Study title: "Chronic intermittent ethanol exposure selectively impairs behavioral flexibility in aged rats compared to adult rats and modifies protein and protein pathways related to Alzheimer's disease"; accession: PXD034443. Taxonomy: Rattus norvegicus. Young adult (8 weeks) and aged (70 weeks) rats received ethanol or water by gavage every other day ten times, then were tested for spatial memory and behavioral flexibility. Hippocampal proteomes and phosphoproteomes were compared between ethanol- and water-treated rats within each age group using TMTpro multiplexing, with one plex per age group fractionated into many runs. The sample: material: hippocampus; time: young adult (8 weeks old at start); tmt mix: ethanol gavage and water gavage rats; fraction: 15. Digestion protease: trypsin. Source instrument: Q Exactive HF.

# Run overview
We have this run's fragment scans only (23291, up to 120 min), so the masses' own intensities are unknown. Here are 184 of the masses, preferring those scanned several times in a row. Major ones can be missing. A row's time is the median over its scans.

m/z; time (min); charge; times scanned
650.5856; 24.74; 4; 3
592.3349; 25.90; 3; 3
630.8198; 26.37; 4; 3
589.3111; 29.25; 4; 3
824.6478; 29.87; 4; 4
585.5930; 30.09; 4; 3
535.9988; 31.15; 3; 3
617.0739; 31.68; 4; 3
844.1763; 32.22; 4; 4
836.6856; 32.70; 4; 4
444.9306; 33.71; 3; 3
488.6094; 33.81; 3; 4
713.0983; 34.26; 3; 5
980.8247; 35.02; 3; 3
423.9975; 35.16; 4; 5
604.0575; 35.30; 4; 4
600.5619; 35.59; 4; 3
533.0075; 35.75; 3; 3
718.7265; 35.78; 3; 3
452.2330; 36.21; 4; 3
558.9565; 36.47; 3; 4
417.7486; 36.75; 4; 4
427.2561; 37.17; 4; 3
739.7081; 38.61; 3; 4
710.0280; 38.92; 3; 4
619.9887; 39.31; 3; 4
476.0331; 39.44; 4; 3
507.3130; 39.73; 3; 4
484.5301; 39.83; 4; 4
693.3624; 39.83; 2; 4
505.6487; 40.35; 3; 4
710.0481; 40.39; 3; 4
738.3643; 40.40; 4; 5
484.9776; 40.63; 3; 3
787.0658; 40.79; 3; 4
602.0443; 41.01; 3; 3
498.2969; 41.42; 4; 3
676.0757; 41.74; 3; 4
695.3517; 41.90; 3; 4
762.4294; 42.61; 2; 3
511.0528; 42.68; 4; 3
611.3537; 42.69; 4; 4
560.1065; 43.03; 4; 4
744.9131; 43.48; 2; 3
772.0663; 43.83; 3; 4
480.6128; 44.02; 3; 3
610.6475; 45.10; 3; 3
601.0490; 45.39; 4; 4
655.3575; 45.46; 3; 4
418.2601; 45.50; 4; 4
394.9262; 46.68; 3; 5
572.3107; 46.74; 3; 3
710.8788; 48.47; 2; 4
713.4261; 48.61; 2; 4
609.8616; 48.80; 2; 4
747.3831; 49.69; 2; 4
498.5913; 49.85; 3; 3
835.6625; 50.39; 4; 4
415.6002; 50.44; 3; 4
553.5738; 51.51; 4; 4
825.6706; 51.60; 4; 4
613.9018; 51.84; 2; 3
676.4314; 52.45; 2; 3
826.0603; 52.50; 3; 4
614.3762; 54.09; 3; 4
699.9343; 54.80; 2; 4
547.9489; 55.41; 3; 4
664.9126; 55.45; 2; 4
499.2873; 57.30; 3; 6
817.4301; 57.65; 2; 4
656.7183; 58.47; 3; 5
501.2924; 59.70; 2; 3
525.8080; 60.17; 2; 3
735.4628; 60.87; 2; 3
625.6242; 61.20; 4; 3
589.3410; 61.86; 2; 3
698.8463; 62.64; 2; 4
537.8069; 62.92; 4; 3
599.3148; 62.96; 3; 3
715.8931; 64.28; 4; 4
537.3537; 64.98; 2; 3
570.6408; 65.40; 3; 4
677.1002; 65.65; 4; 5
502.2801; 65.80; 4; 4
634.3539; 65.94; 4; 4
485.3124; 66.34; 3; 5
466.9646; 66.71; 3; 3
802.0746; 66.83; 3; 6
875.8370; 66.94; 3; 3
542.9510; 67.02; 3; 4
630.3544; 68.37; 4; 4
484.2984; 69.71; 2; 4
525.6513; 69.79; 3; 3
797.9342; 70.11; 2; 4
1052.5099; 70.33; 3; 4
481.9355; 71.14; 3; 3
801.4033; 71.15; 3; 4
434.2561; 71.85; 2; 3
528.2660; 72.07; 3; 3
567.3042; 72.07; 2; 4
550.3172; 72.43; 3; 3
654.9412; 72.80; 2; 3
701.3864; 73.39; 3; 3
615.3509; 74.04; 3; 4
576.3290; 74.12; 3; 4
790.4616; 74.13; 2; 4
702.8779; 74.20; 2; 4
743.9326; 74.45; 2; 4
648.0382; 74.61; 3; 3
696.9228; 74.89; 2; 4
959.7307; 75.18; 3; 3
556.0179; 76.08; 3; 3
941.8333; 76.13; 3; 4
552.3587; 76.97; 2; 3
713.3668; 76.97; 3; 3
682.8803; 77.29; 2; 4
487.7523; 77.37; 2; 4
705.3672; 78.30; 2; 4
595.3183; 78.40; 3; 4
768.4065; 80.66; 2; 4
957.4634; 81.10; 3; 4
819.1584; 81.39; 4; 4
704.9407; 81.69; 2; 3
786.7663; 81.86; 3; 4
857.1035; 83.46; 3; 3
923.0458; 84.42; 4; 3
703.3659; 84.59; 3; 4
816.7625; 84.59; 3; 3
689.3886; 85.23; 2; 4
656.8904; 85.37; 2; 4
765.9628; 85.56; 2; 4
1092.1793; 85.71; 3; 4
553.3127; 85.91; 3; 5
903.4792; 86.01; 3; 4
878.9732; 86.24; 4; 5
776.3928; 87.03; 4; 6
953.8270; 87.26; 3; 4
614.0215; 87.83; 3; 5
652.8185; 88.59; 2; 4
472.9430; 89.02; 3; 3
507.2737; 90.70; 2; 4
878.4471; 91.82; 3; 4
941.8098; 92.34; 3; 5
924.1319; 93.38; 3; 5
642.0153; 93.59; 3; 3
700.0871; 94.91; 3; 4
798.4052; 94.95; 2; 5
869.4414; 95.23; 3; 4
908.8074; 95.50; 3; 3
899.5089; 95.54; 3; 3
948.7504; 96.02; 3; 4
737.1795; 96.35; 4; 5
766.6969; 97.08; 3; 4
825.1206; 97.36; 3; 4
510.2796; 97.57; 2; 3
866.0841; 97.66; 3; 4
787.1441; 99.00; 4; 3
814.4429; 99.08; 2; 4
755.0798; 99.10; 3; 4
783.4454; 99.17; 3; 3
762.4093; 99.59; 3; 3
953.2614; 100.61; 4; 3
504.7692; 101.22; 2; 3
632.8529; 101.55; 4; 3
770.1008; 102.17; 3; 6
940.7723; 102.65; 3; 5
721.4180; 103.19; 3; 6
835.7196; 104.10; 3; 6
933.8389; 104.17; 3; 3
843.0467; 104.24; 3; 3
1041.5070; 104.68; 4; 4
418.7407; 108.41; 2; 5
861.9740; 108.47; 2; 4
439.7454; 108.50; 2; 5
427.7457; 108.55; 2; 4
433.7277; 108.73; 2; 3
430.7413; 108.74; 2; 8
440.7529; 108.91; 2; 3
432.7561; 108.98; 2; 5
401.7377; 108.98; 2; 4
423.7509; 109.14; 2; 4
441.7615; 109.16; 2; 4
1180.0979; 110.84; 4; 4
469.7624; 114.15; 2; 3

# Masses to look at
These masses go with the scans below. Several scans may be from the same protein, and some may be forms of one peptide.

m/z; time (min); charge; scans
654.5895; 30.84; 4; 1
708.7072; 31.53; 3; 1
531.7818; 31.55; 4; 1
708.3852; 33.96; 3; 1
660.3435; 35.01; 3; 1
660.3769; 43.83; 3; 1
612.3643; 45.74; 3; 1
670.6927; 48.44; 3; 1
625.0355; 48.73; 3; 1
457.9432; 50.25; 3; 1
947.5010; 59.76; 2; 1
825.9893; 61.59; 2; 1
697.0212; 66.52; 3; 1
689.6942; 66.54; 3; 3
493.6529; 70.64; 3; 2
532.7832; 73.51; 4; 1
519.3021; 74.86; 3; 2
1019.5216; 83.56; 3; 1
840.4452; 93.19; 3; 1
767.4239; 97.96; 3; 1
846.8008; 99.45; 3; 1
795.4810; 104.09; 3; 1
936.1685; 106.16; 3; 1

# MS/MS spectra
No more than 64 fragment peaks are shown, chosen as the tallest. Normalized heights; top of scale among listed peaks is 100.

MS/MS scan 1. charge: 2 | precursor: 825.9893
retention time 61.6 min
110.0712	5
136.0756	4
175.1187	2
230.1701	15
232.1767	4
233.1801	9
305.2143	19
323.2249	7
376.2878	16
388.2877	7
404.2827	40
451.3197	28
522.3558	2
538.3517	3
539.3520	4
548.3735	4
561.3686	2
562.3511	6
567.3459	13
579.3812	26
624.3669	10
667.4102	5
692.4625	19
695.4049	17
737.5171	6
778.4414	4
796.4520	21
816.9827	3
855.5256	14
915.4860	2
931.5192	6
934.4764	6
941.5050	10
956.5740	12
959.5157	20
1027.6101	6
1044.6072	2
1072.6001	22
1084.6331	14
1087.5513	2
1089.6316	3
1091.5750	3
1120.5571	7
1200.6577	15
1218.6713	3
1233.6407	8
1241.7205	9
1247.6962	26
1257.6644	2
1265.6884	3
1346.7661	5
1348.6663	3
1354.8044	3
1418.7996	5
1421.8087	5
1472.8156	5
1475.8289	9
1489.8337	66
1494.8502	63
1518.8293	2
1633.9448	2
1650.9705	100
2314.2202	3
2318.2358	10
Proposed peptide: (tmtpro)-VYGATYLQK(tmtpro)
Estimated confidence: 0.99
Source protein: Neurofibromin (Nf1, P97526)
Identified fragments:
* 1650.97 = prec
* 404.28 = b1
* 451.32 = y1
* 579.38 = y2
* 1247.70 = y8
* 1072.60 = b7
* 796.45 = b5
* 959.52 = b6
* 692.46 = y3
* 305.21 = intact tag
* 695.40 = b4
* 376.29 = a1
* 1200.66 = b8
* 855.53 = y4
* 1084.63 = y7
* 567.35 = b2
* 956.57 = y5
* 624.37 = b3
* 941.51 = b6-H2O
* 931.52 = a6
* 562.35 = y2-NH3
* 1027.61 = y6
* 667.41 = a4
* 778.44 = b5-H2O
* 136.08 = immonium Y
* 539.35 = a2
* 816.98 = prec-H2O++
* 1044.61 = a7
* 561.37 = y2-H2O

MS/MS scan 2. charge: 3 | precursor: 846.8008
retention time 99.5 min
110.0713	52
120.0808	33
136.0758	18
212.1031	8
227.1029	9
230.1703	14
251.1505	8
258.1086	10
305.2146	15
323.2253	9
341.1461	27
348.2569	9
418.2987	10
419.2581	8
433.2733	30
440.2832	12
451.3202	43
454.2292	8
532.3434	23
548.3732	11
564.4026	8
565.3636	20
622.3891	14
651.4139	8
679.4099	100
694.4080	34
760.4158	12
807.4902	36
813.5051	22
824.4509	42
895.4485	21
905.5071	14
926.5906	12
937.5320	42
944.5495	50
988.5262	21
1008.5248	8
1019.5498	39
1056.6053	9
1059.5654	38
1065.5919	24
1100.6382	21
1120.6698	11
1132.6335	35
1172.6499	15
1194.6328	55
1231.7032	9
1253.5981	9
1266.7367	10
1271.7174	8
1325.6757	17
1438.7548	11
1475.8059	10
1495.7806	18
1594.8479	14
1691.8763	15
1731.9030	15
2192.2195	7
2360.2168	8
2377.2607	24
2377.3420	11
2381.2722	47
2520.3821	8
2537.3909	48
Proposed peptide: (tmtpro)-GFLSDLQEMLGVHLENK(tmtpro)
Estimated confidence: 0.99
Source protein: NIF3-like protein 1 (Nif3l1, Q4V7D6)
Identified fragments:
* 1194.63 = b8
* 110.07 = immonium H
* 944.55 = y5
* 451.32 = y1
* 937.53 = b6
* 824.45 = b5
* 807.49 = y4
* 694.41 = y3
* 120.08 = immonium F
* 1065.59 = b7
* 1100.64 = y7
* 565.36 = y2
* 1495.78 = b11
* 1325.68 = b9
* 305.21 = intact tag
* 1731.90 = b13
* 622.39 = b3
* 1594.85 = b12
* 1438.75 = b10

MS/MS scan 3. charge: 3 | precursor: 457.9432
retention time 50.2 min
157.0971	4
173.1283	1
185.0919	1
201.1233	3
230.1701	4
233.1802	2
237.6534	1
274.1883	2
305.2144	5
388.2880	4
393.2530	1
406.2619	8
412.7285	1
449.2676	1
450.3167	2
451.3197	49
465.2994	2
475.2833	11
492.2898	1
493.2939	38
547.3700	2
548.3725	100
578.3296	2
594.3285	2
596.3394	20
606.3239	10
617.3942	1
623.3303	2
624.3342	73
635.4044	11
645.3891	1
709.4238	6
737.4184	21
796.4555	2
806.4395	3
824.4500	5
Proposed peptide: (tmtpro)-TSMLSPK(tmtpro)
Estimated confidence: 0.99
Source protein: Vacuolar protein sorting-associated protein 35 (Vps35, A0A8I6AI89)
Identified fragments:
* 548.37 = y2
* 624.33 = b3
* 451.32 = y1
* 493.29 = b2
* 737.42 = b4
* 596.34 = a3
* 475.28 = b2-H2O
* 635.40 = y3
* 606.32 = b3-H2O
* 406.26 = b1
* 709.42 = a4
* 824.45 = b5
* 305.21 = intact tag
* 157.10 = int SP-CO
* 806.44 = b5-H2O
* 201.12 = int LS
* 796.46 = a5
* 465.30 = a2
* 185.09 = int SP
* 617.39 = y3-H2O
* 173.13 = int LS-CO

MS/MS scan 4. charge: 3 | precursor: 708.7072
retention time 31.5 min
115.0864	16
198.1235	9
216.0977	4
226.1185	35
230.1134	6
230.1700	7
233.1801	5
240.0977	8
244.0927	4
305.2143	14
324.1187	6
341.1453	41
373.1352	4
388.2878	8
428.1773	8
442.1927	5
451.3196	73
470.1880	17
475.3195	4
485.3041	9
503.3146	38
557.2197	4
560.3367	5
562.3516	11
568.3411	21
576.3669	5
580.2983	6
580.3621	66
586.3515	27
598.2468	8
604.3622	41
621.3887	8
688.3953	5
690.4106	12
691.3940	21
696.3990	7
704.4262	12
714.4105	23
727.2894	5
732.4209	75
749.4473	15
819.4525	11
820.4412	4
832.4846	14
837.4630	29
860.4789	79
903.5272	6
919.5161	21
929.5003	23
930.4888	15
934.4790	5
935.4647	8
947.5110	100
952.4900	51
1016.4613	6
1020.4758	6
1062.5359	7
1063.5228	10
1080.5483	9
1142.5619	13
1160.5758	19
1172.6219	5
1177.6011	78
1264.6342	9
Proposed peptide: (tmtpro)-PTTQQSPQDEQEK(tmtpro)
Estimated confidence: 0.99
Source protein: Vacuolar protein sorting-associated protein 35 (Vps35, A0A8I6AI89)
Identified fragments:
* 947.51 = b6
* 860.48 = b5
* 1177.60 = y7
* 732.42 = b4
* 451.32 = y1
* 580.36 = y2
* 952.49 = y5
* 604.36 = b3
* 341.15 = int PQD
* 503.31 = b2
* 226.12 = int PQ
* 837.46 = y4
* 586.35 = b3-H2O
* 929.50 = b6-H2O
* 714.41 = b4-H2O
* 691.39 = y3-NH3
* 919.52 = a6
* 1160.58 = y7-NH3
* 470.19 = int PQDE
* 930.49 = b6-NH3
* 305.21 = intact tag
* 832.48 = a5
* 690.41 = y3-H2O
* 704.43 = a4
* 819.45 = y4-H2O
* 562.35 = y2-H2O
* 1063.52 = y6-NH3
* 1080.55 = y6
* 485.30 = b2-H2O
* 1264.63 = y8
* 198.12 = int PQ-CO
* 428.18 = int SPQD
* 598.25 = int PQDEQ
* 935.46 = y5-NH3
* 1062.54 = y6-H2O
* 580.30 = y7-H2O++
* 230.11 = int TQ
* 576.37 = a3
* 727.29 = int PQDEQE
* 1172.62 = b8
* 934.48 = y5-H2O
* 373.14 = int QDE
* 244.09 = int QD
* 216.10 = int QS
* 820.44 = y4-NH3
* 475.32 = a2

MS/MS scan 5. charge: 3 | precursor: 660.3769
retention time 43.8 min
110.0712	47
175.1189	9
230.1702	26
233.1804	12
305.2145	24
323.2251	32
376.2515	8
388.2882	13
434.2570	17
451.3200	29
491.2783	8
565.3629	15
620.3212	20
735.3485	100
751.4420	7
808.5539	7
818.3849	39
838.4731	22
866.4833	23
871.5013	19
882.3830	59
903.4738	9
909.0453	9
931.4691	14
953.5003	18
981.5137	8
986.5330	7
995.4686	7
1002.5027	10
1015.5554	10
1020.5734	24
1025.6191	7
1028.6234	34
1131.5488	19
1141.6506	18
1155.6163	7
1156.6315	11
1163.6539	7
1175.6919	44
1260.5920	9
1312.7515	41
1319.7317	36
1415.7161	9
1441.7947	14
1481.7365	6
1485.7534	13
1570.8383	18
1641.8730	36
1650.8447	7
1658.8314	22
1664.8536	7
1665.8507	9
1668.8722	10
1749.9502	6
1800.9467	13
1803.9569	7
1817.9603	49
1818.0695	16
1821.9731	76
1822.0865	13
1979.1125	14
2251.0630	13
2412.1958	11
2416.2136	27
Proposed peptide: (tmtpro)-AK(tmtpro)W(diox)DSWNK(tmtpro)
Estimated confidence: 0.40
Source protein: Acyl-CoA-binding protein (Dbi, P11030), if the peptide is right
Identified fragments:
* 451.32 = y1
* 305.21 = intact tag
* 838.47 = y4
* 1141.65 = b4
* 953.50 = y5
* 565.36 = y2
* 1979.11 = prec
* 376.25 = b1
* 808.55 = b2
* 751.44 = y3

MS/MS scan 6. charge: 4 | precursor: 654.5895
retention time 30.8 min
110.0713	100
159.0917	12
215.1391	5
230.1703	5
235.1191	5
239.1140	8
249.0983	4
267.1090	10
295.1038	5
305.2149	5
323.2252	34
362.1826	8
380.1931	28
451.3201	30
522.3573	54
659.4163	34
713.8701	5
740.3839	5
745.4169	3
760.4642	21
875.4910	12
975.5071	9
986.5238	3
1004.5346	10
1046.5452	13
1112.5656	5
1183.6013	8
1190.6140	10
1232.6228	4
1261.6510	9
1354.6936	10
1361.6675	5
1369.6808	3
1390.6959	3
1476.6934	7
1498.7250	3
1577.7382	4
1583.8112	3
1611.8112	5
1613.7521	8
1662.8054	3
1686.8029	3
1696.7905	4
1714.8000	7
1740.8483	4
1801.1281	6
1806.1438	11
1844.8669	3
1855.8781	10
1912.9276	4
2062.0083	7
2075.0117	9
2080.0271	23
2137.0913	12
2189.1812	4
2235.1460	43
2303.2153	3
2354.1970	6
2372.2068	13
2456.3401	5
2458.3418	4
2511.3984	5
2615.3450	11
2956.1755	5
Proposed peptide: (tmtpro)-IEHPTAGNTEAWEDTHAK(tmtpro)
Estimated confidence: 0.99
Source protein: Neurofibromin (Nf1, P97526)
Identified fragments:
* 110.07 = immonium H
* 522.36 = y2
* 659.42 = y3
* 451.32 = y1
* 760.46 = y4
* 875.49 = y5
* 159.09 = immonium W
* 2615.35 = prec
* 1354.69 = b10
* 1190.61 = y7
* 1855.88 = b14
* 1004.53 = y6
* 267.11 = int EH
* 1261.65 = y8
* 239.11 = int TH
* 1611.81 = b12
* 235.12 = int HP
* 305.21 = intact tag
* 249.10 = int EH-H2O
* 1740.85 = b13
* 986.52 = y6-H2O
* 1390.70 = y9
* 1583.81 = a12
* 1662.81 = y12

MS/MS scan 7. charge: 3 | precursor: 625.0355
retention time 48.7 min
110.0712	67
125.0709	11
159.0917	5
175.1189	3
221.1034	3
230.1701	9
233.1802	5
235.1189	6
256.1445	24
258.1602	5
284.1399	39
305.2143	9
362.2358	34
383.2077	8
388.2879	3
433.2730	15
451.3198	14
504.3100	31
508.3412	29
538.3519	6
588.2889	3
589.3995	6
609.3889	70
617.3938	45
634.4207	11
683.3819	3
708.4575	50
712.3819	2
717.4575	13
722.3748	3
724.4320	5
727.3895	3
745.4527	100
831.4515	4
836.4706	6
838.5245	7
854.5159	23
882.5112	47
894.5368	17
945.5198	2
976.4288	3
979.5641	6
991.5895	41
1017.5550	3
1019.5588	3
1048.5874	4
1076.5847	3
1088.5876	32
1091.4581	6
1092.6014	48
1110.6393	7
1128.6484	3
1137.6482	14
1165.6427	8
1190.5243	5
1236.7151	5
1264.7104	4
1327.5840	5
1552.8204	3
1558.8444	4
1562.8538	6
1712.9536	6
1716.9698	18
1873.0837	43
Proposed peptide: (tmtpro)-QALQHPWVTGK(tmtpro)
Estimated confidence: 0.99
Source protein: Calcium/calmodulin-dependent protein kinase type IV (Camk4, P13234)
Identified fragments:
* 745.45 = b4
* 609.39 = y3
* 110.07 = immonium H
* 708.46 = y4
* 882.51 = b5
* 617.39 = b3
* 1873.08 = prec
* 991.59 = y6
* 284.14 = int PW
* 504.31 = b2
* 508.34 = y2
* 256.14 = int PW-CO
* 854.52 = a5
* 894.54 = y5
* 433.27 = b1
* 451.32 = y1
* 1137.65 = a7
* 717.46 = a4
* 305.21 = intact tag
* 1165.64 = b7
* 383.21 = int PWV
* 1110.64 = y7-H2O
* 589.40 = a3
* 979.56 = b6
* 235.12 = int HP
* 1236.72 = a8
* 159.09 = immonium W
* 1264.71 = b8
* 683.38 = b9++
* 1128.65 = y7

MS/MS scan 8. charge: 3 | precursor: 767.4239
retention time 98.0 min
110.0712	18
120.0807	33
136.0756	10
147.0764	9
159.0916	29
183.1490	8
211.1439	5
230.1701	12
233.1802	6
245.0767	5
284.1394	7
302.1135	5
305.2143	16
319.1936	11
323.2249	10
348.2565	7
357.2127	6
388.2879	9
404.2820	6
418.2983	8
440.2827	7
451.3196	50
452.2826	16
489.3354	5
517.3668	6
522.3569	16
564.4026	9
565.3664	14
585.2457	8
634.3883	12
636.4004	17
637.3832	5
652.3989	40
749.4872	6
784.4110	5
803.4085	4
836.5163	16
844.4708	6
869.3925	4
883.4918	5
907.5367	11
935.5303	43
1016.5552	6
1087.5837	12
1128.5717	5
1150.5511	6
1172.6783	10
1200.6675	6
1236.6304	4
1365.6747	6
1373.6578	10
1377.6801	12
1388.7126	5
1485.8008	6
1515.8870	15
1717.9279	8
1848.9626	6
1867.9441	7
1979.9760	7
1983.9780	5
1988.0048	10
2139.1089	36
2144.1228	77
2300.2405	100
Proposed peptide: (tmtpro)-FISPWWDEVSLNAK(tmtpro)
Estimated confidence: 0.99
Source protein: Calcium/calmodulin-dependent protein kinase type IV (Camk4, P13234)
Identified fragments:
* 451.32 = y1
* 935.53 = b5
* 652.40 = b3
* 120.08 = immonium F
* 159.09 = immonium W
* 636.40 = y3
* 522.36 = y2
* 305.21 = intact tag
* 452.28 = b1
* 836.52 = y5
* 565.37 = b2
* 634.39 = b3-H2O
* 907.54 = a5
* 585.25 = int PWWD
* 1365.67 = b8
* 749.49 = y4
* 1236.63 = b7

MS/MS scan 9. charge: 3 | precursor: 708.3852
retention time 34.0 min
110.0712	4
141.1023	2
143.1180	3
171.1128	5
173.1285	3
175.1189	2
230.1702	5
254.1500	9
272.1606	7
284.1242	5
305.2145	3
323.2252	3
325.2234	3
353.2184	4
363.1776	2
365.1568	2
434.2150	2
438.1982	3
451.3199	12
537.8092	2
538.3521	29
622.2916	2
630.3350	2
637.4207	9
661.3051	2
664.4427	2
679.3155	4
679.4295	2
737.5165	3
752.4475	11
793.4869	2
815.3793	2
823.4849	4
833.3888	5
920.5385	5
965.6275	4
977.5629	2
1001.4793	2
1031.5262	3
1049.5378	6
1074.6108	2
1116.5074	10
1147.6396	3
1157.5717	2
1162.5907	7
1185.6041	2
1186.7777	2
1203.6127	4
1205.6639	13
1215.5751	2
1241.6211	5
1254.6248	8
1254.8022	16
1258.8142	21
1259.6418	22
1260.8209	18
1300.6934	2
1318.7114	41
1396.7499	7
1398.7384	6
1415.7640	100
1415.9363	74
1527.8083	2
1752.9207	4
Proposed peptide: VATVPQHATSGPGPADVSK(tmtpro)
Estimated confidence: 0.99
Source protein: Filamin A (Flna, A0A8I5ZV49)
Identified fragments:
* 538.35 = y2
* 451.32 = y1
* 752.45 = y4
* 254.15 = b3-H2O
* 637.42 = y3
* 272.16 = b3
* 1049.54 = b11
* 284.12 = int PAD
* 920.54 = y6
* 171.11 = b2
* 1752.92 = y15
* 1203.61 = b13
* 823.48 = y5
* 110.07 = immonium H
* 353.22 = b4-H2O
* 143.12 = a2
* 305.21 = intact tag
* 1031.53 = b11-H2O
* 438.20 = int PGPAD
* 1527.81 = y13
* 434.22 = int PQHA
* 1074.61 = y8
* 622.29 = int PQHATS
* 977.56 = y7
* 1185.60 = b13-H2O
* 363.18 = int PQH
* 537.81 = y8++

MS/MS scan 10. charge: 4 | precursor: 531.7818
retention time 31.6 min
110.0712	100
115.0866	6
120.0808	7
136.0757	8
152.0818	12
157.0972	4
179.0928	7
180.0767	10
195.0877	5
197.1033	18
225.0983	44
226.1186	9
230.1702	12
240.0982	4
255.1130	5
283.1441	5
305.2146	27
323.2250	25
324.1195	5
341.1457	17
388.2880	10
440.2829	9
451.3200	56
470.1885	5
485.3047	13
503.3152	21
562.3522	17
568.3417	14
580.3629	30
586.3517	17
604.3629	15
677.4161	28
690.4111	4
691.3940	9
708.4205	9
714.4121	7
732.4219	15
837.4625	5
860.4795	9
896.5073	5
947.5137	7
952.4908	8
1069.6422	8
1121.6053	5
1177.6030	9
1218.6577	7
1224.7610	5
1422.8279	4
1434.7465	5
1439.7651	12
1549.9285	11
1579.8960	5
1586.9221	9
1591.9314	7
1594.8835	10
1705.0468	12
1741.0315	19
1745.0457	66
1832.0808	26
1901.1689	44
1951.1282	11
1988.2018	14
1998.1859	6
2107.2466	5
The same neutral mass as scan 4, in a different charge state and at about the same time. Shared peaks include that scan's b4, b5, b6, y1, y2, y4, y5 and y7.
Proposed peptide: (tmtpro)-PTTQQSPQDEQEK(tmtpro)
Estimated confidence: 0.99
Source protein: Vacuolar protein sorting-associated protein 35 (Vps35, A0A8I6AI89)
Identified fragments:
* 451.32 = y1
* 580.36 = y2
* 305.21 = intact tag
* 503.32 = b2
* 586.35 = b3-H2O
* 341.15 = int PQD
* 562.35 = y2-H2O
* 732.42 = b4
* 604.36 = b3
* 485.30 = b2-H2O
* 691.39 = y3-NH3
* 860.48 = b5
* 708.42 = y3
* 1177.60 = y7
* 952.49 = y5
* 714.41 = b4-H2O
* 947.51 = b6
* 470.19 = int PQDE
* 837.46 = y4
* 690.41 = y3-H2O

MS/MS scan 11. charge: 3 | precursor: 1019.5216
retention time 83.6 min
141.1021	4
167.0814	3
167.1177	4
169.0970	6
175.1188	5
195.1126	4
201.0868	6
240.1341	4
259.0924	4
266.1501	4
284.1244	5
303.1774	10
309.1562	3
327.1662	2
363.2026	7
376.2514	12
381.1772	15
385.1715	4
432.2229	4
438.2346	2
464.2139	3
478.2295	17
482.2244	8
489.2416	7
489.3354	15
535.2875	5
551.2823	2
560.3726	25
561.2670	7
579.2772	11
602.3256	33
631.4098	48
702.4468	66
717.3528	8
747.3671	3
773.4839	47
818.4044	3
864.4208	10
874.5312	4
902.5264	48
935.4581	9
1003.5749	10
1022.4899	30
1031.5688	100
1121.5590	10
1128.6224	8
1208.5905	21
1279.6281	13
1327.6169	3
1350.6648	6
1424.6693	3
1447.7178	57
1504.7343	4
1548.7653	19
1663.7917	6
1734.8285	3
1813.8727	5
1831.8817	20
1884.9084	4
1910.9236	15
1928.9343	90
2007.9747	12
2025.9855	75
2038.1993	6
Proposed peptide: (tmtpro)-ALAAAAEEPPPADTPAASVSAFDLGEQR
Estimated confidence: 0.99
Source protein: Centromere protein V (Cenpv, D4A9A3)
Identified fragments:
* 1031.57 = b8
* 1928.93 = y19
* 2025.99 = y20
* 702.45 = b5
* 1447.72 = y14
* 631.41 = b4
* 902.53 = b7
* 773.48 = b6
* 602.33 = y5
* 1022.49 = y9
* 560.37 = b3
* 1208.59 = y11
* 1831.88 = y18
* 1548.77 = y15
* 478.23 = int PPPAD
* 381.18 = int PPAD
* 489.34 = b2
* 1910.92 = y19-H2O
* 1279.63 = y12
* 376.25 = b1
* 2007.97 = y20-H2O
* 579.28 = int PPPADT
* 1003.57 = a8
* 1121.56 = y10
* 303.18 = y2
* 864.42 = y7
* 935.46 = y8
* 717.35 = y6
* 1128.62 = b9
* 482.22 = int PPADT
* 489.24 = y4
* 363.20 = int PPPA
* 1350.66 = y13
* 201.09 = int AE
* 169.10 = int PA
* 1663.79 = y16
* 284.12 = int PAD
* 175.12 = y1
* 1813.87 = y18-H2O
* 195.11 = int PP
* 432.22 = y3
* 874.53 = a7
* 259.09 = int EE
* 240.13 = int PAA
* 266.15 = int PPA
* 141.10 = int PA-CO
* 385.17 = int PADT
* 167.12 = int PP-CO
* 1734.83 = y17
* 327.17 = int PAAS

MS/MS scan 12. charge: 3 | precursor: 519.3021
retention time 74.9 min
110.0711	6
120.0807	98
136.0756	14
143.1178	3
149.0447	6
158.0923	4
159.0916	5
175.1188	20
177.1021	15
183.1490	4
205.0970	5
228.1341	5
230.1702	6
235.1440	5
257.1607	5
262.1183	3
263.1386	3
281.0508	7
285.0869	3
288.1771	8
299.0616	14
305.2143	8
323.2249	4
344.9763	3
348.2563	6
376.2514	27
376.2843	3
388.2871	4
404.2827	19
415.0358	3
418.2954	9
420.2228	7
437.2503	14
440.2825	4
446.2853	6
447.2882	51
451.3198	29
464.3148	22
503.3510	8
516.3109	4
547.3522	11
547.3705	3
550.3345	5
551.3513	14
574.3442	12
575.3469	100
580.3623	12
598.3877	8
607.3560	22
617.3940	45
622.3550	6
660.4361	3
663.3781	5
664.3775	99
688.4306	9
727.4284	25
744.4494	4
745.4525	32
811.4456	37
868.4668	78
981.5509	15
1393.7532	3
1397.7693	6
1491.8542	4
Proposed peptide: (tmtpro)-AAQLGFGGIYVR
Estimated confidence: 0.99
Source protein: Isobutyryl-CoA dehydrogenase, mitochondrial (Acad8, A0A8I5ZQL5)
Identified fragments:
* 575.35 = b3
* 664.38 = y6
* 120.08 = immonium F
* 868.47 = y8
* 447.29 = b2
* 811.45 = y7
* 745.45 = b5
* 376.25 = b1
* 607.36 = y5
* 175.12 = y1
* 177.10 = int GF-CO
* 981.55 = y9
* 437.25 = y3
* 136.08 = immonium Y
* 547.35 = a3
* 688.43 = b4
* 305.21 = intact tag
* 420.22 = y3-NH3
* 348.26 = a1
* 550.33 = y4
* 257.16 = y2-NH3
* 205.10 = int GF
* 235.14 = int YV-CO
* 228.13 = int GGI
* 158.09 = y1-NH3
* 263.14 = int YV
* 262.12 = int GFG
* 660.44 = a4

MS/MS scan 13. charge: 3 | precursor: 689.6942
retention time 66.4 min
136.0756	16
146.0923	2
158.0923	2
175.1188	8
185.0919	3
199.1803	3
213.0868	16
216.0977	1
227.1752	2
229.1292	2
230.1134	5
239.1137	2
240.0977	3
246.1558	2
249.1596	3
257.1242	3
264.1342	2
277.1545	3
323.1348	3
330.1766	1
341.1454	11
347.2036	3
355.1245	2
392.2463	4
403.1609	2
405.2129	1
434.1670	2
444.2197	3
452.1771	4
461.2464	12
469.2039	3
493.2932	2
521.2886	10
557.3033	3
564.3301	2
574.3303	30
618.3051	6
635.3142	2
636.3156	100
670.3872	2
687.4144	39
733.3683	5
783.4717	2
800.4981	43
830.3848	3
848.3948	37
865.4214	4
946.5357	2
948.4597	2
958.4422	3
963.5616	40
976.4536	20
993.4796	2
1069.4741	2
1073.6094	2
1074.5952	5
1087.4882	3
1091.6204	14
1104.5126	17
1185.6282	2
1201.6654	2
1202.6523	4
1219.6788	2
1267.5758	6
Proposed peptide: (tmtpro)-SEDPDQQYLILNTAR
Estimated confidence: 0.99
Source protein: Vacuolar protein sorting-associated protein 35 (Vps35, A0A8I6AI89)
Identified fragments:
* 636.32 = b3
* 800.50 = y7
* 963.56 = y8
* 687.41 = y6
* 848.39 = b5
* 574.33 = y5
* 976.45 = b6
* 1104.51 = b7
* 136.08 = immonium Y
* 213.09 = int DP
* 1091.62 = y9
* 461.25 = y4
* 341.15 = int PDQ
* 521.29 = b2
* 175.12 = y1
* 1267.58 = b8
* 618.31 = b3-H2O
* 1074.60 = y9-NH3
* 733.37 = b4
* 392.25 = b1
* 1202.65 = y10-NH3
* 958.44 = b6-H2O
* 1087.49 = b7-NH3
* 444.22 = y4-NH3
* 830.38 = b5-H2O
* 469.20 = int PDQQ
* 347.20 = y3
* 277.15 = int YL
* 257.12 = int QQ
* 557.30 = y5-NH3
* 199.18 = int LI-CO
* 249.16 = int YL-CO
* 185.09 = int DP-CO
* 948.46 = a6
* 246.16 = y2
* 1219.68 = y10
* 227.18 = int LI
* 783.47 = y7-NH3
* 946.54 = y8-NH3
* 670.39 = y6-NH3
* 493.29 = a2
* 158.09 = y1-NH3
* 1073.61 = y9-H2O
* 229.13 = y2-NH3
* 1201.67 = y10-H2O
* 330.18 = y3-NH3
* 216.10 = int NT
* 405.21 = int QYL

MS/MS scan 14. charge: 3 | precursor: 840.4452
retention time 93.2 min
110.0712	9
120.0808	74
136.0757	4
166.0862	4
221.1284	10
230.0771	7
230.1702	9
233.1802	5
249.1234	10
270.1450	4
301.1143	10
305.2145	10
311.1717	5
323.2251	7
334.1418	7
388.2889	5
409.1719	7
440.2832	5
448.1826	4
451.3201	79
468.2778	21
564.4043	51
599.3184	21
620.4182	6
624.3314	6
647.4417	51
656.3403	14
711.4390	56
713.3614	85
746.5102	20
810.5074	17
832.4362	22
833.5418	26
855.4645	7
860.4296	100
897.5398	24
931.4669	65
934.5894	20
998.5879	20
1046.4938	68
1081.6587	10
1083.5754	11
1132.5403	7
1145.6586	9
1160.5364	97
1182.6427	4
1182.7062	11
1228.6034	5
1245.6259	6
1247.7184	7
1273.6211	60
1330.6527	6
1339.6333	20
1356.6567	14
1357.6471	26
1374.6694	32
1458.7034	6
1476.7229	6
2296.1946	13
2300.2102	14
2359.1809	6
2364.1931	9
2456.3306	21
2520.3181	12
Proposed peptide: (tmtpro)-YMGGFADNITFTSVM(ox)LK(tmtpro)
Estimated confidence: 0.99
Source protein: NADH dehydrogenase [ubiquinone] 1 beta subcomplex subunit 3 (Ndufb3, A0A8I5Y9A4)
Identified fragments:
* 860.43 = b5
* 1160.54 = b8
* 713.36 = b4
* 451.32 = y1
* 120.08 = immonium F
* 1046.49 = b7
* 931.47 = b6
* 1273.62 = b9
* 711.44 = y3
* 647.44 = y3-CH4SO
* 564.40 = y2
* 1374.67 = b10
* 833.54 = y5-CH4SO
* 1357.65 = b10-NH3
* 897.54 = y5
* 832.44 = a5
* 468.28 = b1
* 599.32 = b2
* 746.51 = y4-CH4SO
* 998.59 = y6
* 934.59 = y6-CH4SO
* 810.51 = y4
* 1356.66 = b10-H2O
* 656.34 = b3
* 1182.71 = y8-CH4SO
* 1081.66 = y7-CH4SO
* 249.12 = int TF
* 221.13 = int TF-CO
* 301.11 = int ADN
* 305.21 = intact tag
* 1145.66 = y7
* 230.08 = int DN
* 1132.54 = a8
* 334.14 = int FAD
* 1245.63 = a9
* 440.28 = a1
* 136.08 = immonium Y
* 448.18 = int FADN

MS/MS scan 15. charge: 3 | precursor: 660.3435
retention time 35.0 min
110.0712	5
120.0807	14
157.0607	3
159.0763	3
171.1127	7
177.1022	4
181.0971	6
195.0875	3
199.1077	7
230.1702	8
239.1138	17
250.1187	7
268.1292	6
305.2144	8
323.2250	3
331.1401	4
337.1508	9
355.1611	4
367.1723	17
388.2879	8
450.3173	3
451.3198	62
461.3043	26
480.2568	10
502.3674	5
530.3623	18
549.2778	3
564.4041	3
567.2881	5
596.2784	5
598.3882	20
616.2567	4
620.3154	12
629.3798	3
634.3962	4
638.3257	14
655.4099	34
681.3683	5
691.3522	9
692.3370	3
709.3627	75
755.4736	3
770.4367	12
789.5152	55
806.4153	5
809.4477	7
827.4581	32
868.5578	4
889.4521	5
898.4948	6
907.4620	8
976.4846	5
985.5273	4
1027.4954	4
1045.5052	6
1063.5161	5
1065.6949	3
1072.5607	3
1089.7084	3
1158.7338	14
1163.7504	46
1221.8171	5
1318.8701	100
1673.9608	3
Proposed peptide: THQISAAPTSSAGDGFK(tmtpro)
Estimated confidence: 0.99
Source protein: Sterol carrier protein 2 (Scp2, P11915)
Identified fragments:
* 709.36 = b7
* 451.32 = y1
* 655.41 = y3
* 827.46 = y5
* 598.39 = y2
* 239.11 = b2
* 367.17 = b3
* 120.08 = immonium F
* 638.33 = b6
* 770.44 = y4
* 620.32 = b6-H2O
* 480.26 = b4
* 691.35 = b7-H2O
* 305.21 = intact tag
* 907.46 = b9
* 199.11 = int PT
* 171.11 = int PT-CO
* 809.45 = y5-H2O
* 898.49 = y6
* 181.10 = int PT-H2O
* 1063.52 = b11-H2O
* 889.45 = b9-H2O
* 681.37 = a7
* 806.42 = b8
* 567.29 = b5
* 976.48 = b10-H2O
* 110.07 = immonium H
* 985.53 = y7
* 159.08 = int SA
* 549.28 = b5-H2O
* 692.34 = b7-NH3
* 1072.56 = y8

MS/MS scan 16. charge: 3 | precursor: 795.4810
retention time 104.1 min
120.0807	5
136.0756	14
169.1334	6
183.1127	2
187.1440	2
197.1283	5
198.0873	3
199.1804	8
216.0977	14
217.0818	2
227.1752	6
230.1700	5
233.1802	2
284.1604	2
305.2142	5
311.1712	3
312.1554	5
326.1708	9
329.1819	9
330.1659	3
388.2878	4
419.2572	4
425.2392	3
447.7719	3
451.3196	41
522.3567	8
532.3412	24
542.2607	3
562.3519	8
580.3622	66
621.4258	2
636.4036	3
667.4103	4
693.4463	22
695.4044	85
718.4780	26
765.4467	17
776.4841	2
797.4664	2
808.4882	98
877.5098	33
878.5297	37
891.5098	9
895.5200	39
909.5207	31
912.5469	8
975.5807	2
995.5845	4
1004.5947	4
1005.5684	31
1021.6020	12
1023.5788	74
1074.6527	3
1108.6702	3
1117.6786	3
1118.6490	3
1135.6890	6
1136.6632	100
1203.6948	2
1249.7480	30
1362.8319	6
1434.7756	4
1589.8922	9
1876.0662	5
Proposed peptide: (tmtpro)-NLYLSQLIILDTLEK(tmtpro)
Estimated confidence: 0.99
Source protein: Neurofibromin (Nf1, P97526)
Identified fragments:
* 1136.66 = b7
* 808.49 = b4
* 695.40 = b3
* 1023.58 = b6
* 580.36 = y2
* 451.32 = y1
* 895.52 = b5
* 877.51 = b5-H2O
* 1005.57 = b6-H2O
* 909.52 = y5
* 1249.75 = b8
* 532.34 = b2
* 693.45 = y3
* 136.08 = immonium Y
* 216.10 = int SQ
* 891.51 = y5-H2O
* 329.18 = int LSQ
* 562.35 = y2-H2O
* 199.18 = int LI-CO
* 227.18 = int LI
* 1135.69 = y7
* 1362.83 = b9
* 312.16 = int LDT-H2O
* 305.21 = intact tag
* 419.26 = b1
* 667.41 = a3
* 1004.59 = y6-H2O
* 995.58 = a6
* 1117.68 = y7-H2O
* 311.17 = int LSQ-H2O
* 330.17 = int LDT
* 1118.65 = b7-H2O
* 198.09 = int SQ-H2O
* 1108.67 = a7
* 217.08 = int DT
* 776.48 = y4-H2O

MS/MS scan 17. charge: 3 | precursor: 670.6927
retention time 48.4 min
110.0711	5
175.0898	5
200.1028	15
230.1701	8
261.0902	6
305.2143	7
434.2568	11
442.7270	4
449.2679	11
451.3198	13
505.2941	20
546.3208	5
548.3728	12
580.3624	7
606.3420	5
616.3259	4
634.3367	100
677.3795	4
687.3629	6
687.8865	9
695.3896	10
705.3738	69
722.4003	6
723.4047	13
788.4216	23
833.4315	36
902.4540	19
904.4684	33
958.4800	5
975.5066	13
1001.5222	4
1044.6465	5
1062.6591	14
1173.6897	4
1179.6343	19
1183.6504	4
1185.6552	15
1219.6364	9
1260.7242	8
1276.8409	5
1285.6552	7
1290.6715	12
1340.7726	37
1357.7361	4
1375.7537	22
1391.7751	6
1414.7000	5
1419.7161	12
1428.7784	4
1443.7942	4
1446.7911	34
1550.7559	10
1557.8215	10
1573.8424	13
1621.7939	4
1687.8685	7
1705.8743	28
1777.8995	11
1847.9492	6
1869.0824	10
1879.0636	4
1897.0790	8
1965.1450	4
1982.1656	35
Proposed peptide: (tmtpro)-SGPPSGDVNSLDEK(tmtpro)
Estimated confidence: 0.90
Source protein: A-kinase anchor protein 13 (Akap13, F1M3G7)
Identified fragments:
* 902.45 = b7
* 451.32 = y1
* 449.27 = b2
* 695.39 = y3
* 305.21 = intact tag
* 580.36 = y2
* 546.32 = b3
* 677.38 = y3-H2O
* 1001.52 = b8

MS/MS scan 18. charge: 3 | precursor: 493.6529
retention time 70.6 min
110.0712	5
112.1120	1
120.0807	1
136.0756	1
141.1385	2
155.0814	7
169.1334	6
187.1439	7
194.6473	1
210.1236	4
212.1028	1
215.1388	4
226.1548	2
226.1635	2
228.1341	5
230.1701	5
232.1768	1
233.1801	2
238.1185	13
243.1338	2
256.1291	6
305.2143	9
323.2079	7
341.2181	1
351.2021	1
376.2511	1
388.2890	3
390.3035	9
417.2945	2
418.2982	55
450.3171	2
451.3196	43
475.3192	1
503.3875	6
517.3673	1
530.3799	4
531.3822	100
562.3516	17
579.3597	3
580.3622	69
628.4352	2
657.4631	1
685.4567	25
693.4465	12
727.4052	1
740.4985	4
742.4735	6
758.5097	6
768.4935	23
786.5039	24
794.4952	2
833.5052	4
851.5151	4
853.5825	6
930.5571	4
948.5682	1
Proposed peptide: (tmtpro)-LLPGTIEK(tmtpro)
Estimated confidence: 0.99
Source protein: Rho guanine nucleotide exchange factor 7 (Arhgef7, A0A8I6AP31)
Identified fragments:
* 531.38 = b2
* 580.36 = y2
* 418.30 = b1
* 451.32 = y1
* 685.46 = b4
* 786.50 = b5
* 768.49 = b5-H2O
* 562.35 = y2-H2O
* 238.12 = int PGT-H2O
* 693.45 = y3
* 305.21 = intact tag
* 390.30 = a1
* 187.14 = int TI-CO
* 155.08 = int PG
* 503.39 = a2
* 256.13 = int PGT
* 758.51 = a5
* 833.51 = y5-H2O
* 215.14 = int TI
* 930.56 = y6-H2O
* 851.52 = y5
* 628.44 = b3
* 243.13 = int IE
* 794.50 = y4
* 226.16 = y1++
* 948.57 = y6
* 657.46 = a4

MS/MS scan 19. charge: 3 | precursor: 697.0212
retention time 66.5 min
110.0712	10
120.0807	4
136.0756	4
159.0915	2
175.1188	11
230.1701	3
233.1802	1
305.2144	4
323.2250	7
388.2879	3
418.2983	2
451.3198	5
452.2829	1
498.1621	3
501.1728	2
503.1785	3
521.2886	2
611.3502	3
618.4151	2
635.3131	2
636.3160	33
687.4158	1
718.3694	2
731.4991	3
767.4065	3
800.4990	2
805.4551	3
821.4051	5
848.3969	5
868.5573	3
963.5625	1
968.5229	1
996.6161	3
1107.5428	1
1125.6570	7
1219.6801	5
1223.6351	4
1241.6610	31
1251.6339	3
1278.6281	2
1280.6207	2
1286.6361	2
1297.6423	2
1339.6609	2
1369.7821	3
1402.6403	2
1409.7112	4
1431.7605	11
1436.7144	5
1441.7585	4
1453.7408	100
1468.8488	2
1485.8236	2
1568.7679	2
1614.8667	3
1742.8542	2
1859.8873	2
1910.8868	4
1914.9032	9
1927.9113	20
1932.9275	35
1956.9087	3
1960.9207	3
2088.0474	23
Compared with scan 13, this peptide measures about 21.98 Da heavier. Recurring here: that scan's b2, b3, y1, y6, y7, y8 and y10.
Proposed peptide: (tmtpro)-SEDPDQQYLILNTAR + a sodium ion in place of a proton (+21.982 Da) (site open)
Estimated confidence: 0.90
Source protein: Vacuolar protein sorting-associated protein 35 (Vps35, A0A8I6AI89)
Identified fragments:
* 1453.74 = y12
* 636.32 = b3
* 175.12 = y1
* 1219.68 = y10
* 1436.71 = y12-NH3
* 305.21 = intact tag
* 136.08 = immonium Y
* 521.29 = b2
* 1339.66 = y11-NH3
* 1742.85 = b12
* 1568.77 = y13
* 718.37 = y12-H2O++
* 1402.64 = b9
* 800.50 = y7
* 963.56 = y8
* 687.42 = y6

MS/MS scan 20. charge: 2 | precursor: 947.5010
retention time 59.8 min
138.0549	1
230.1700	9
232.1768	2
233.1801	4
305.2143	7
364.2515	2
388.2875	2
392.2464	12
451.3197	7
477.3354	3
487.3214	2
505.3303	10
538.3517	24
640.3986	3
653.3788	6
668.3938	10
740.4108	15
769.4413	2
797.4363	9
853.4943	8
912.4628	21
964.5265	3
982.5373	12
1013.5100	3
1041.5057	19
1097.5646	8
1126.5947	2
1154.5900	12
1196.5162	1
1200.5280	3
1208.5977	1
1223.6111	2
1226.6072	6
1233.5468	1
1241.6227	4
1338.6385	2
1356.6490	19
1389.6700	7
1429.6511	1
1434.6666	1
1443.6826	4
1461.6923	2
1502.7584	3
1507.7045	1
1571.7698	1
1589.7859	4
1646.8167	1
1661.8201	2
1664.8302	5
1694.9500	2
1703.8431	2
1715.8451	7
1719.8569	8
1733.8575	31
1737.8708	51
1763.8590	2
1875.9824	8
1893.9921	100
Proposed peptide: (tmtpro)-SLYEDELSDSK(tmtpro)
Estimated confidence: 0.99
Source protein: Vacuolar protein sorting-associated protein 35 (Vps35, A0A8I6AI89)
Identified fragments:
* 1893.99 = prec
* 538.35 = y2
* 912.46 = b5
* 1041.51 = b6
* 1356.65 = b9
* 740.41 = y4
* 392.25 = b1
* 1154.59 = b7
* 982.54 = y6
* 505.33 = b2
* 668.39 = b3
* 797.44 = b4
* 853.49 = y5
* 1097.56 = y7
* 451.32 = y1
* 1389.67 = y9
* 305.21 = intact tag
* 1226.61 = y8
* 653.38 = y3
* 1241.62 = b8
* 1443.68 = b10
* 1502.76 = y10
* 640.40 = a3
* 1013.51 = a6
* 964.53 = y6-H2O
* 477.34 = a2
* 1126.59 = a7
* 1338.64 = b9-H2O
* 769.44 = a4
* 487.32 = b2-H2O
* 1223.61 = b8-H2O
* 364.25 = a1
* 1208.60 = y8-H2O

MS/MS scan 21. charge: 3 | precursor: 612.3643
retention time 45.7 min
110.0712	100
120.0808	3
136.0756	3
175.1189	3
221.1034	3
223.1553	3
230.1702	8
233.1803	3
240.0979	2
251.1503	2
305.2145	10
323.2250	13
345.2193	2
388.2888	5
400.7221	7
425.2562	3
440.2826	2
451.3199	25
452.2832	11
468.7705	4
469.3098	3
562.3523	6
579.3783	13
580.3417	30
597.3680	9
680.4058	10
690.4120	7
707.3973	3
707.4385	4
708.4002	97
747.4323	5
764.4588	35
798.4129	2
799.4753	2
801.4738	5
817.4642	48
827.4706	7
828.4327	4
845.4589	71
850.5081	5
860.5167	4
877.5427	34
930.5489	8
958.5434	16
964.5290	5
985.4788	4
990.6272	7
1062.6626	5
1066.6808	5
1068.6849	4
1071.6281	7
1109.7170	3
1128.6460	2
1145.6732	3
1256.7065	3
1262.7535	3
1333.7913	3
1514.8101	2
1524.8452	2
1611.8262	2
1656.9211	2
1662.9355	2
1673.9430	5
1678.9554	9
Proposed peptide: (tmtpro)-FQQHILGQQK(tmtpro)
Estimated confidence: 0.99
Source protein: Serine/threonine-protein kinase TAO2 (Taok2, Q9JLS3)
Identified fragments:
* 110.07 = immonium H
* 708.40 = b3
* 845.46 = b4
* 817.46 = a4
* 764.46 = y4
* 877.54 = y5
* 580.34 = b2
* 451.32 = y1
* 958.54 = b5
* 579.38 = y2
* 452.28 = b1
* 680.41 = a3
* 305.21 = intact tag
* 930.55 = a5
* 990.63 = y6
* 690.41 = y3-NH3
* 1071.63 = b6
* 562.35 = y2-NH3
* 747.43 = y4-NH3
* 707.44 = y3
* 860.52 = y5-NH3
* 828.43 = b4-NH3
* 120.08 = immonium F
* 1256.71 = b8
* 223.16 = int HI-CO
* 1128.65 = b7
* 251.15 = int HI

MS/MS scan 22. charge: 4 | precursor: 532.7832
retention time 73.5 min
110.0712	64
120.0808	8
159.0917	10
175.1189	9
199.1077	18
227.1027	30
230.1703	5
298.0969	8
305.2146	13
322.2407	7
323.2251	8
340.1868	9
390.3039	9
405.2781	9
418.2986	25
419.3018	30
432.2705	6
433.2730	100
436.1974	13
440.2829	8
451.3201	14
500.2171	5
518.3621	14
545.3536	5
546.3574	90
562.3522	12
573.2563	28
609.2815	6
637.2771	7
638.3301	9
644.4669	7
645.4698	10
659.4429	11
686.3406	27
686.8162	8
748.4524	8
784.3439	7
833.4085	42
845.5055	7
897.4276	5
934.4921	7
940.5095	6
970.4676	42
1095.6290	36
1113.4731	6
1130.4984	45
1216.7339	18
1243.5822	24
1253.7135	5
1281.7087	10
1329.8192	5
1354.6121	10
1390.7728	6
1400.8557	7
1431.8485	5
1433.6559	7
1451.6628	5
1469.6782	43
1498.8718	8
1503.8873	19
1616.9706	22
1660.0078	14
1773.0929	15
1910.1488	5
Proposed peptide: (tmtpro)-QLLPEIC(cam)HFLHTC(cam)R
Estimated confidence: 0.99
Source protein: Neurofibromin (Nf1, P97526)
Identified fragments:
* 433.27 = b1
* 546.36 = b2
* 110.07 = immonium H
* 1130.50 = y8
* 1469.68 = y11
* 970.47 = y7
* 833.41 = y6
* 227.10 = int PE
* 573.26 = y4
* 686.34 = y5
* 1243.58 = y9
* 199.11 = int PE-CO
* 518.36 = a2
* 436.20 = y3
* 305.21 = intact tag
* 659.44 = b3
* 1354.61 = y10-H2O
* 175.12 = y1
* 340.19 = int LPE
* 405.28 = a1
* 686.82 = y10++
* 298.10 = int C(cam)H
* 120.08 = immonium F
* 784.34 = int PEIC(cam)HF
* 637.28 = int PEIC(cam)H
* 1113.47 = y8-NH3
* 1451.66 = y11-H2O
* 500.22 = int PEIC(cam)

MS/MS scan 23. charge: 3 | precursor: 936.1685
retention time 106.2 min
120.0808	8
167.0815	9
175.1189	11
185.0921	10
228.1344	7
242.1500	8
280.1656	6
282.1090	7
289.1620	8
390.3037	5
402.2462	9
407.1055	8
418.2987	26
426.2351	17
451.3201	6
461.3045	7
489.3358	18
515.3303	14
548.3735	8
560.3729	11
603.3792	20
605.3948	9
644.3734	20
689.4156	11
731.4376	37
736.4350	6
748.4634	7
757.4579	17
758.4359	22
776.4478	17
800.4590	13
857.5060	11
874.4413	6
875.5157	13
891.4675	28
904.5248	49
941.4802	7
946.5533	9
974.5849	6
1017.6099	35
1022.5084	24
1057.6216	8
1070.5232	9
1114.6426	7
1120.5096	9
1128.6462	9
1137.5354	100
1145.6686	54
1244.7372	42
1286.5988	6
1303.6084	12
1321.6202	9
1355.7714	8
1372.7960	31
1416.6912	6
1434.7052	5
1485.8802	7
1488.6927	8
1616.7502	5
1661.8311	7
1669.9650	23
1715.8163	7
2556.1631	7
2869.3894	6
Proposed peptide: (tmtpro)-IANQC(cam)MDPSLQVQLFIEILNR
Estimated confidence: 0.99
Source protein: Vacuolar protein sorting-associated protein 35 (Vps35, A0A8I6AI89)
Identified fragments:
* 1137.54 = b7
* 1145.67 = y9
* 904.52 = y7
* 1244.74 = y10
* 731.44 = b4
* 1017.61 = y8
* 1372.80 = y11
* 891.47 = b5
* 418.30 = b1
* 1022.51 = b6
* 1669.97 = y14
* 644.37 = y5
* 603.38 = b3
* 489.34 = b2
* 426.24 = int PSLQ
* 757.46 = y6
* 515.33 = y4
* 1303.61 = b9-H2O
* 175.12 = y1
* 185.09 = int PS
* 1120.51 = b7-NH3
* 167.08 = int PS-H2O
* 1128.65 = y9-NH3
* 1321.62 = b9
* 402.25 = y3
* 120.08 = immonium F
* 289.16 = y2
* 242.15 = int LQ
* 1355.77 = y11-NH3
* 407.11 = int C(cam)MD
* 1485.88 = y12
* 1661.83 = b12
* 228.13 = int QV
* 1416.69 = b10-H2O
* 874.44 = b5-NH3
* 390.30 = a1
* 1434.71 = b10

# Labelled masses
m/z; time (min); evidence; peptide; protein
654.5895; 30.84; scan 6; (tmtpro)-IEHPTAGNTEAWEDTHAK(tmtpro); Nf1
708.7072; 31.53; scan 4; (tmtpro)-PTTQQSPQDEQEK(tmtpro); Vps35
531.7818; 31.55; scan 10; (tmtpro)-PTTQQSPQDEQEK(tmtpro); Vps35
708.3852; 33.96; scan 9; VATVPQHATSGPGPADVSK(tmtpro); Flna
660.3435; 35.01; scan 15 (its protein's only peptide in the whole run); THQISAAPTSSAGDGFK(tmtpro); Scp2 (rests on one peptide)
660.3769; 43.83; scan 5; (tmtpro)-AK(tmtpro)W(diox)DSWNK(tmtpro) (only a guess); Dbi, if the peptide is right
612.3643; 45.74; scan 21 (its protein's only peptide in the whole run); (tmtpro)-FQQHILGQQK(tmtpro); Taok2 (rests on one peptide)
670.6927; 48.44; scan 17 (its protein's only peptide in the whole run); (tmtpro)-SGPPSGDVNSLDEK(tmtpro); Akap13 (rests on one peptide)
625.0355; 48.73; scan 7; (tmtpro)-QALQHPWVTGK(tmtpro); Camk4
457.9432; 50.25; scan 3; (tmtpro)-TSMLSPK(tmtpro); Vps35
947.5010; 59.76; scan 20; (tmtpro)-SLYEDELSDSK(tmtpro); Vps35
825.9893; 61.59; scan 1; (tmtpro)-VYGATYLQK(tmtpro); Nf1
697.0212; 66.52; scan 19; (tmtpro)-SEDPDQQYLILNTAR + a sodium ion in place of a proton (+21.982 Da) (site open); Vps35
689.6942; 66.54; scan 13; (tmtpro)-SEDPDQQYLILNTAR; Vps35
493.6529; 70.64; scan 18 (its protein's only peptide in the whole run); (tmtpro)-LLPGTIEK(tmtpro); Arhgef7 (rests on one peptide)
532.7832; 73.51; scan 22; (tmtpro)-QLLPEIC(cam)HFLHTC(cam)R; Nf1
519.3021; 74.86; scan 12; (tmtpro)-AAQLGFGGIYVR; Acad8
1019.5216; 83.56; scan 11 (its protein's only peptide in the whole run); (tmtpro)-ALAAAAEEPPPADTPAASVSAFDLGEQR; Cenpv (rests on one peptide)
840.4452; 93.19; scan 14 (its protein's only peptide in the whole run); (tmtpro)-YMGGFADNITFTSVM(ox)LK(tmtpro); Ndufb3 (rests on one peptide)
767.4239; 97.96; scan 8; (tmtpro)-FISPWWDEVSLNAK(tmtpro); Camk4
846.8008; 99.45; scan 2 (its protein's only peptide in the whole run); (tmtpro)-GFLSDLQEMLGVHLENK(tmtpro); Nif3l1 (rests on one peptide)
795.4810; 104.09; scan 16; (tmtpro)-NLYLSQLIILDTLEK(tmtpro); Nf1
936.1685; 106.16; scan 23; (tmtpro)-IANQC(cam)MDPSLQVQLFIEILNR; Vps35

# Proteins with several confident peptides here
- Scans 1, 6, 16 and 22: 4 peptides of Neurofibromin (Nf1, P97526). These scans cover residues 78-92, 112-125, 768-785 and 1293-1301 of its 2820 residues.
- Scans 3, 4, 10, 13, 19, 20 and 23: 5 peptides of Vacuolar protein sorting-associated protein 35 (Vps35, A0A8I6AI89). These scans cover residues 2-14, 55-61, 500-514, 612-622 and 706-726 of its 796 residues.
- Scans 7 and 8: 2 peptides of Calcium/calmodulin-dependent protein kinase type IV (Camk4, P13234). These scans cover residues 257-270 and 289-299 of its 474 residues.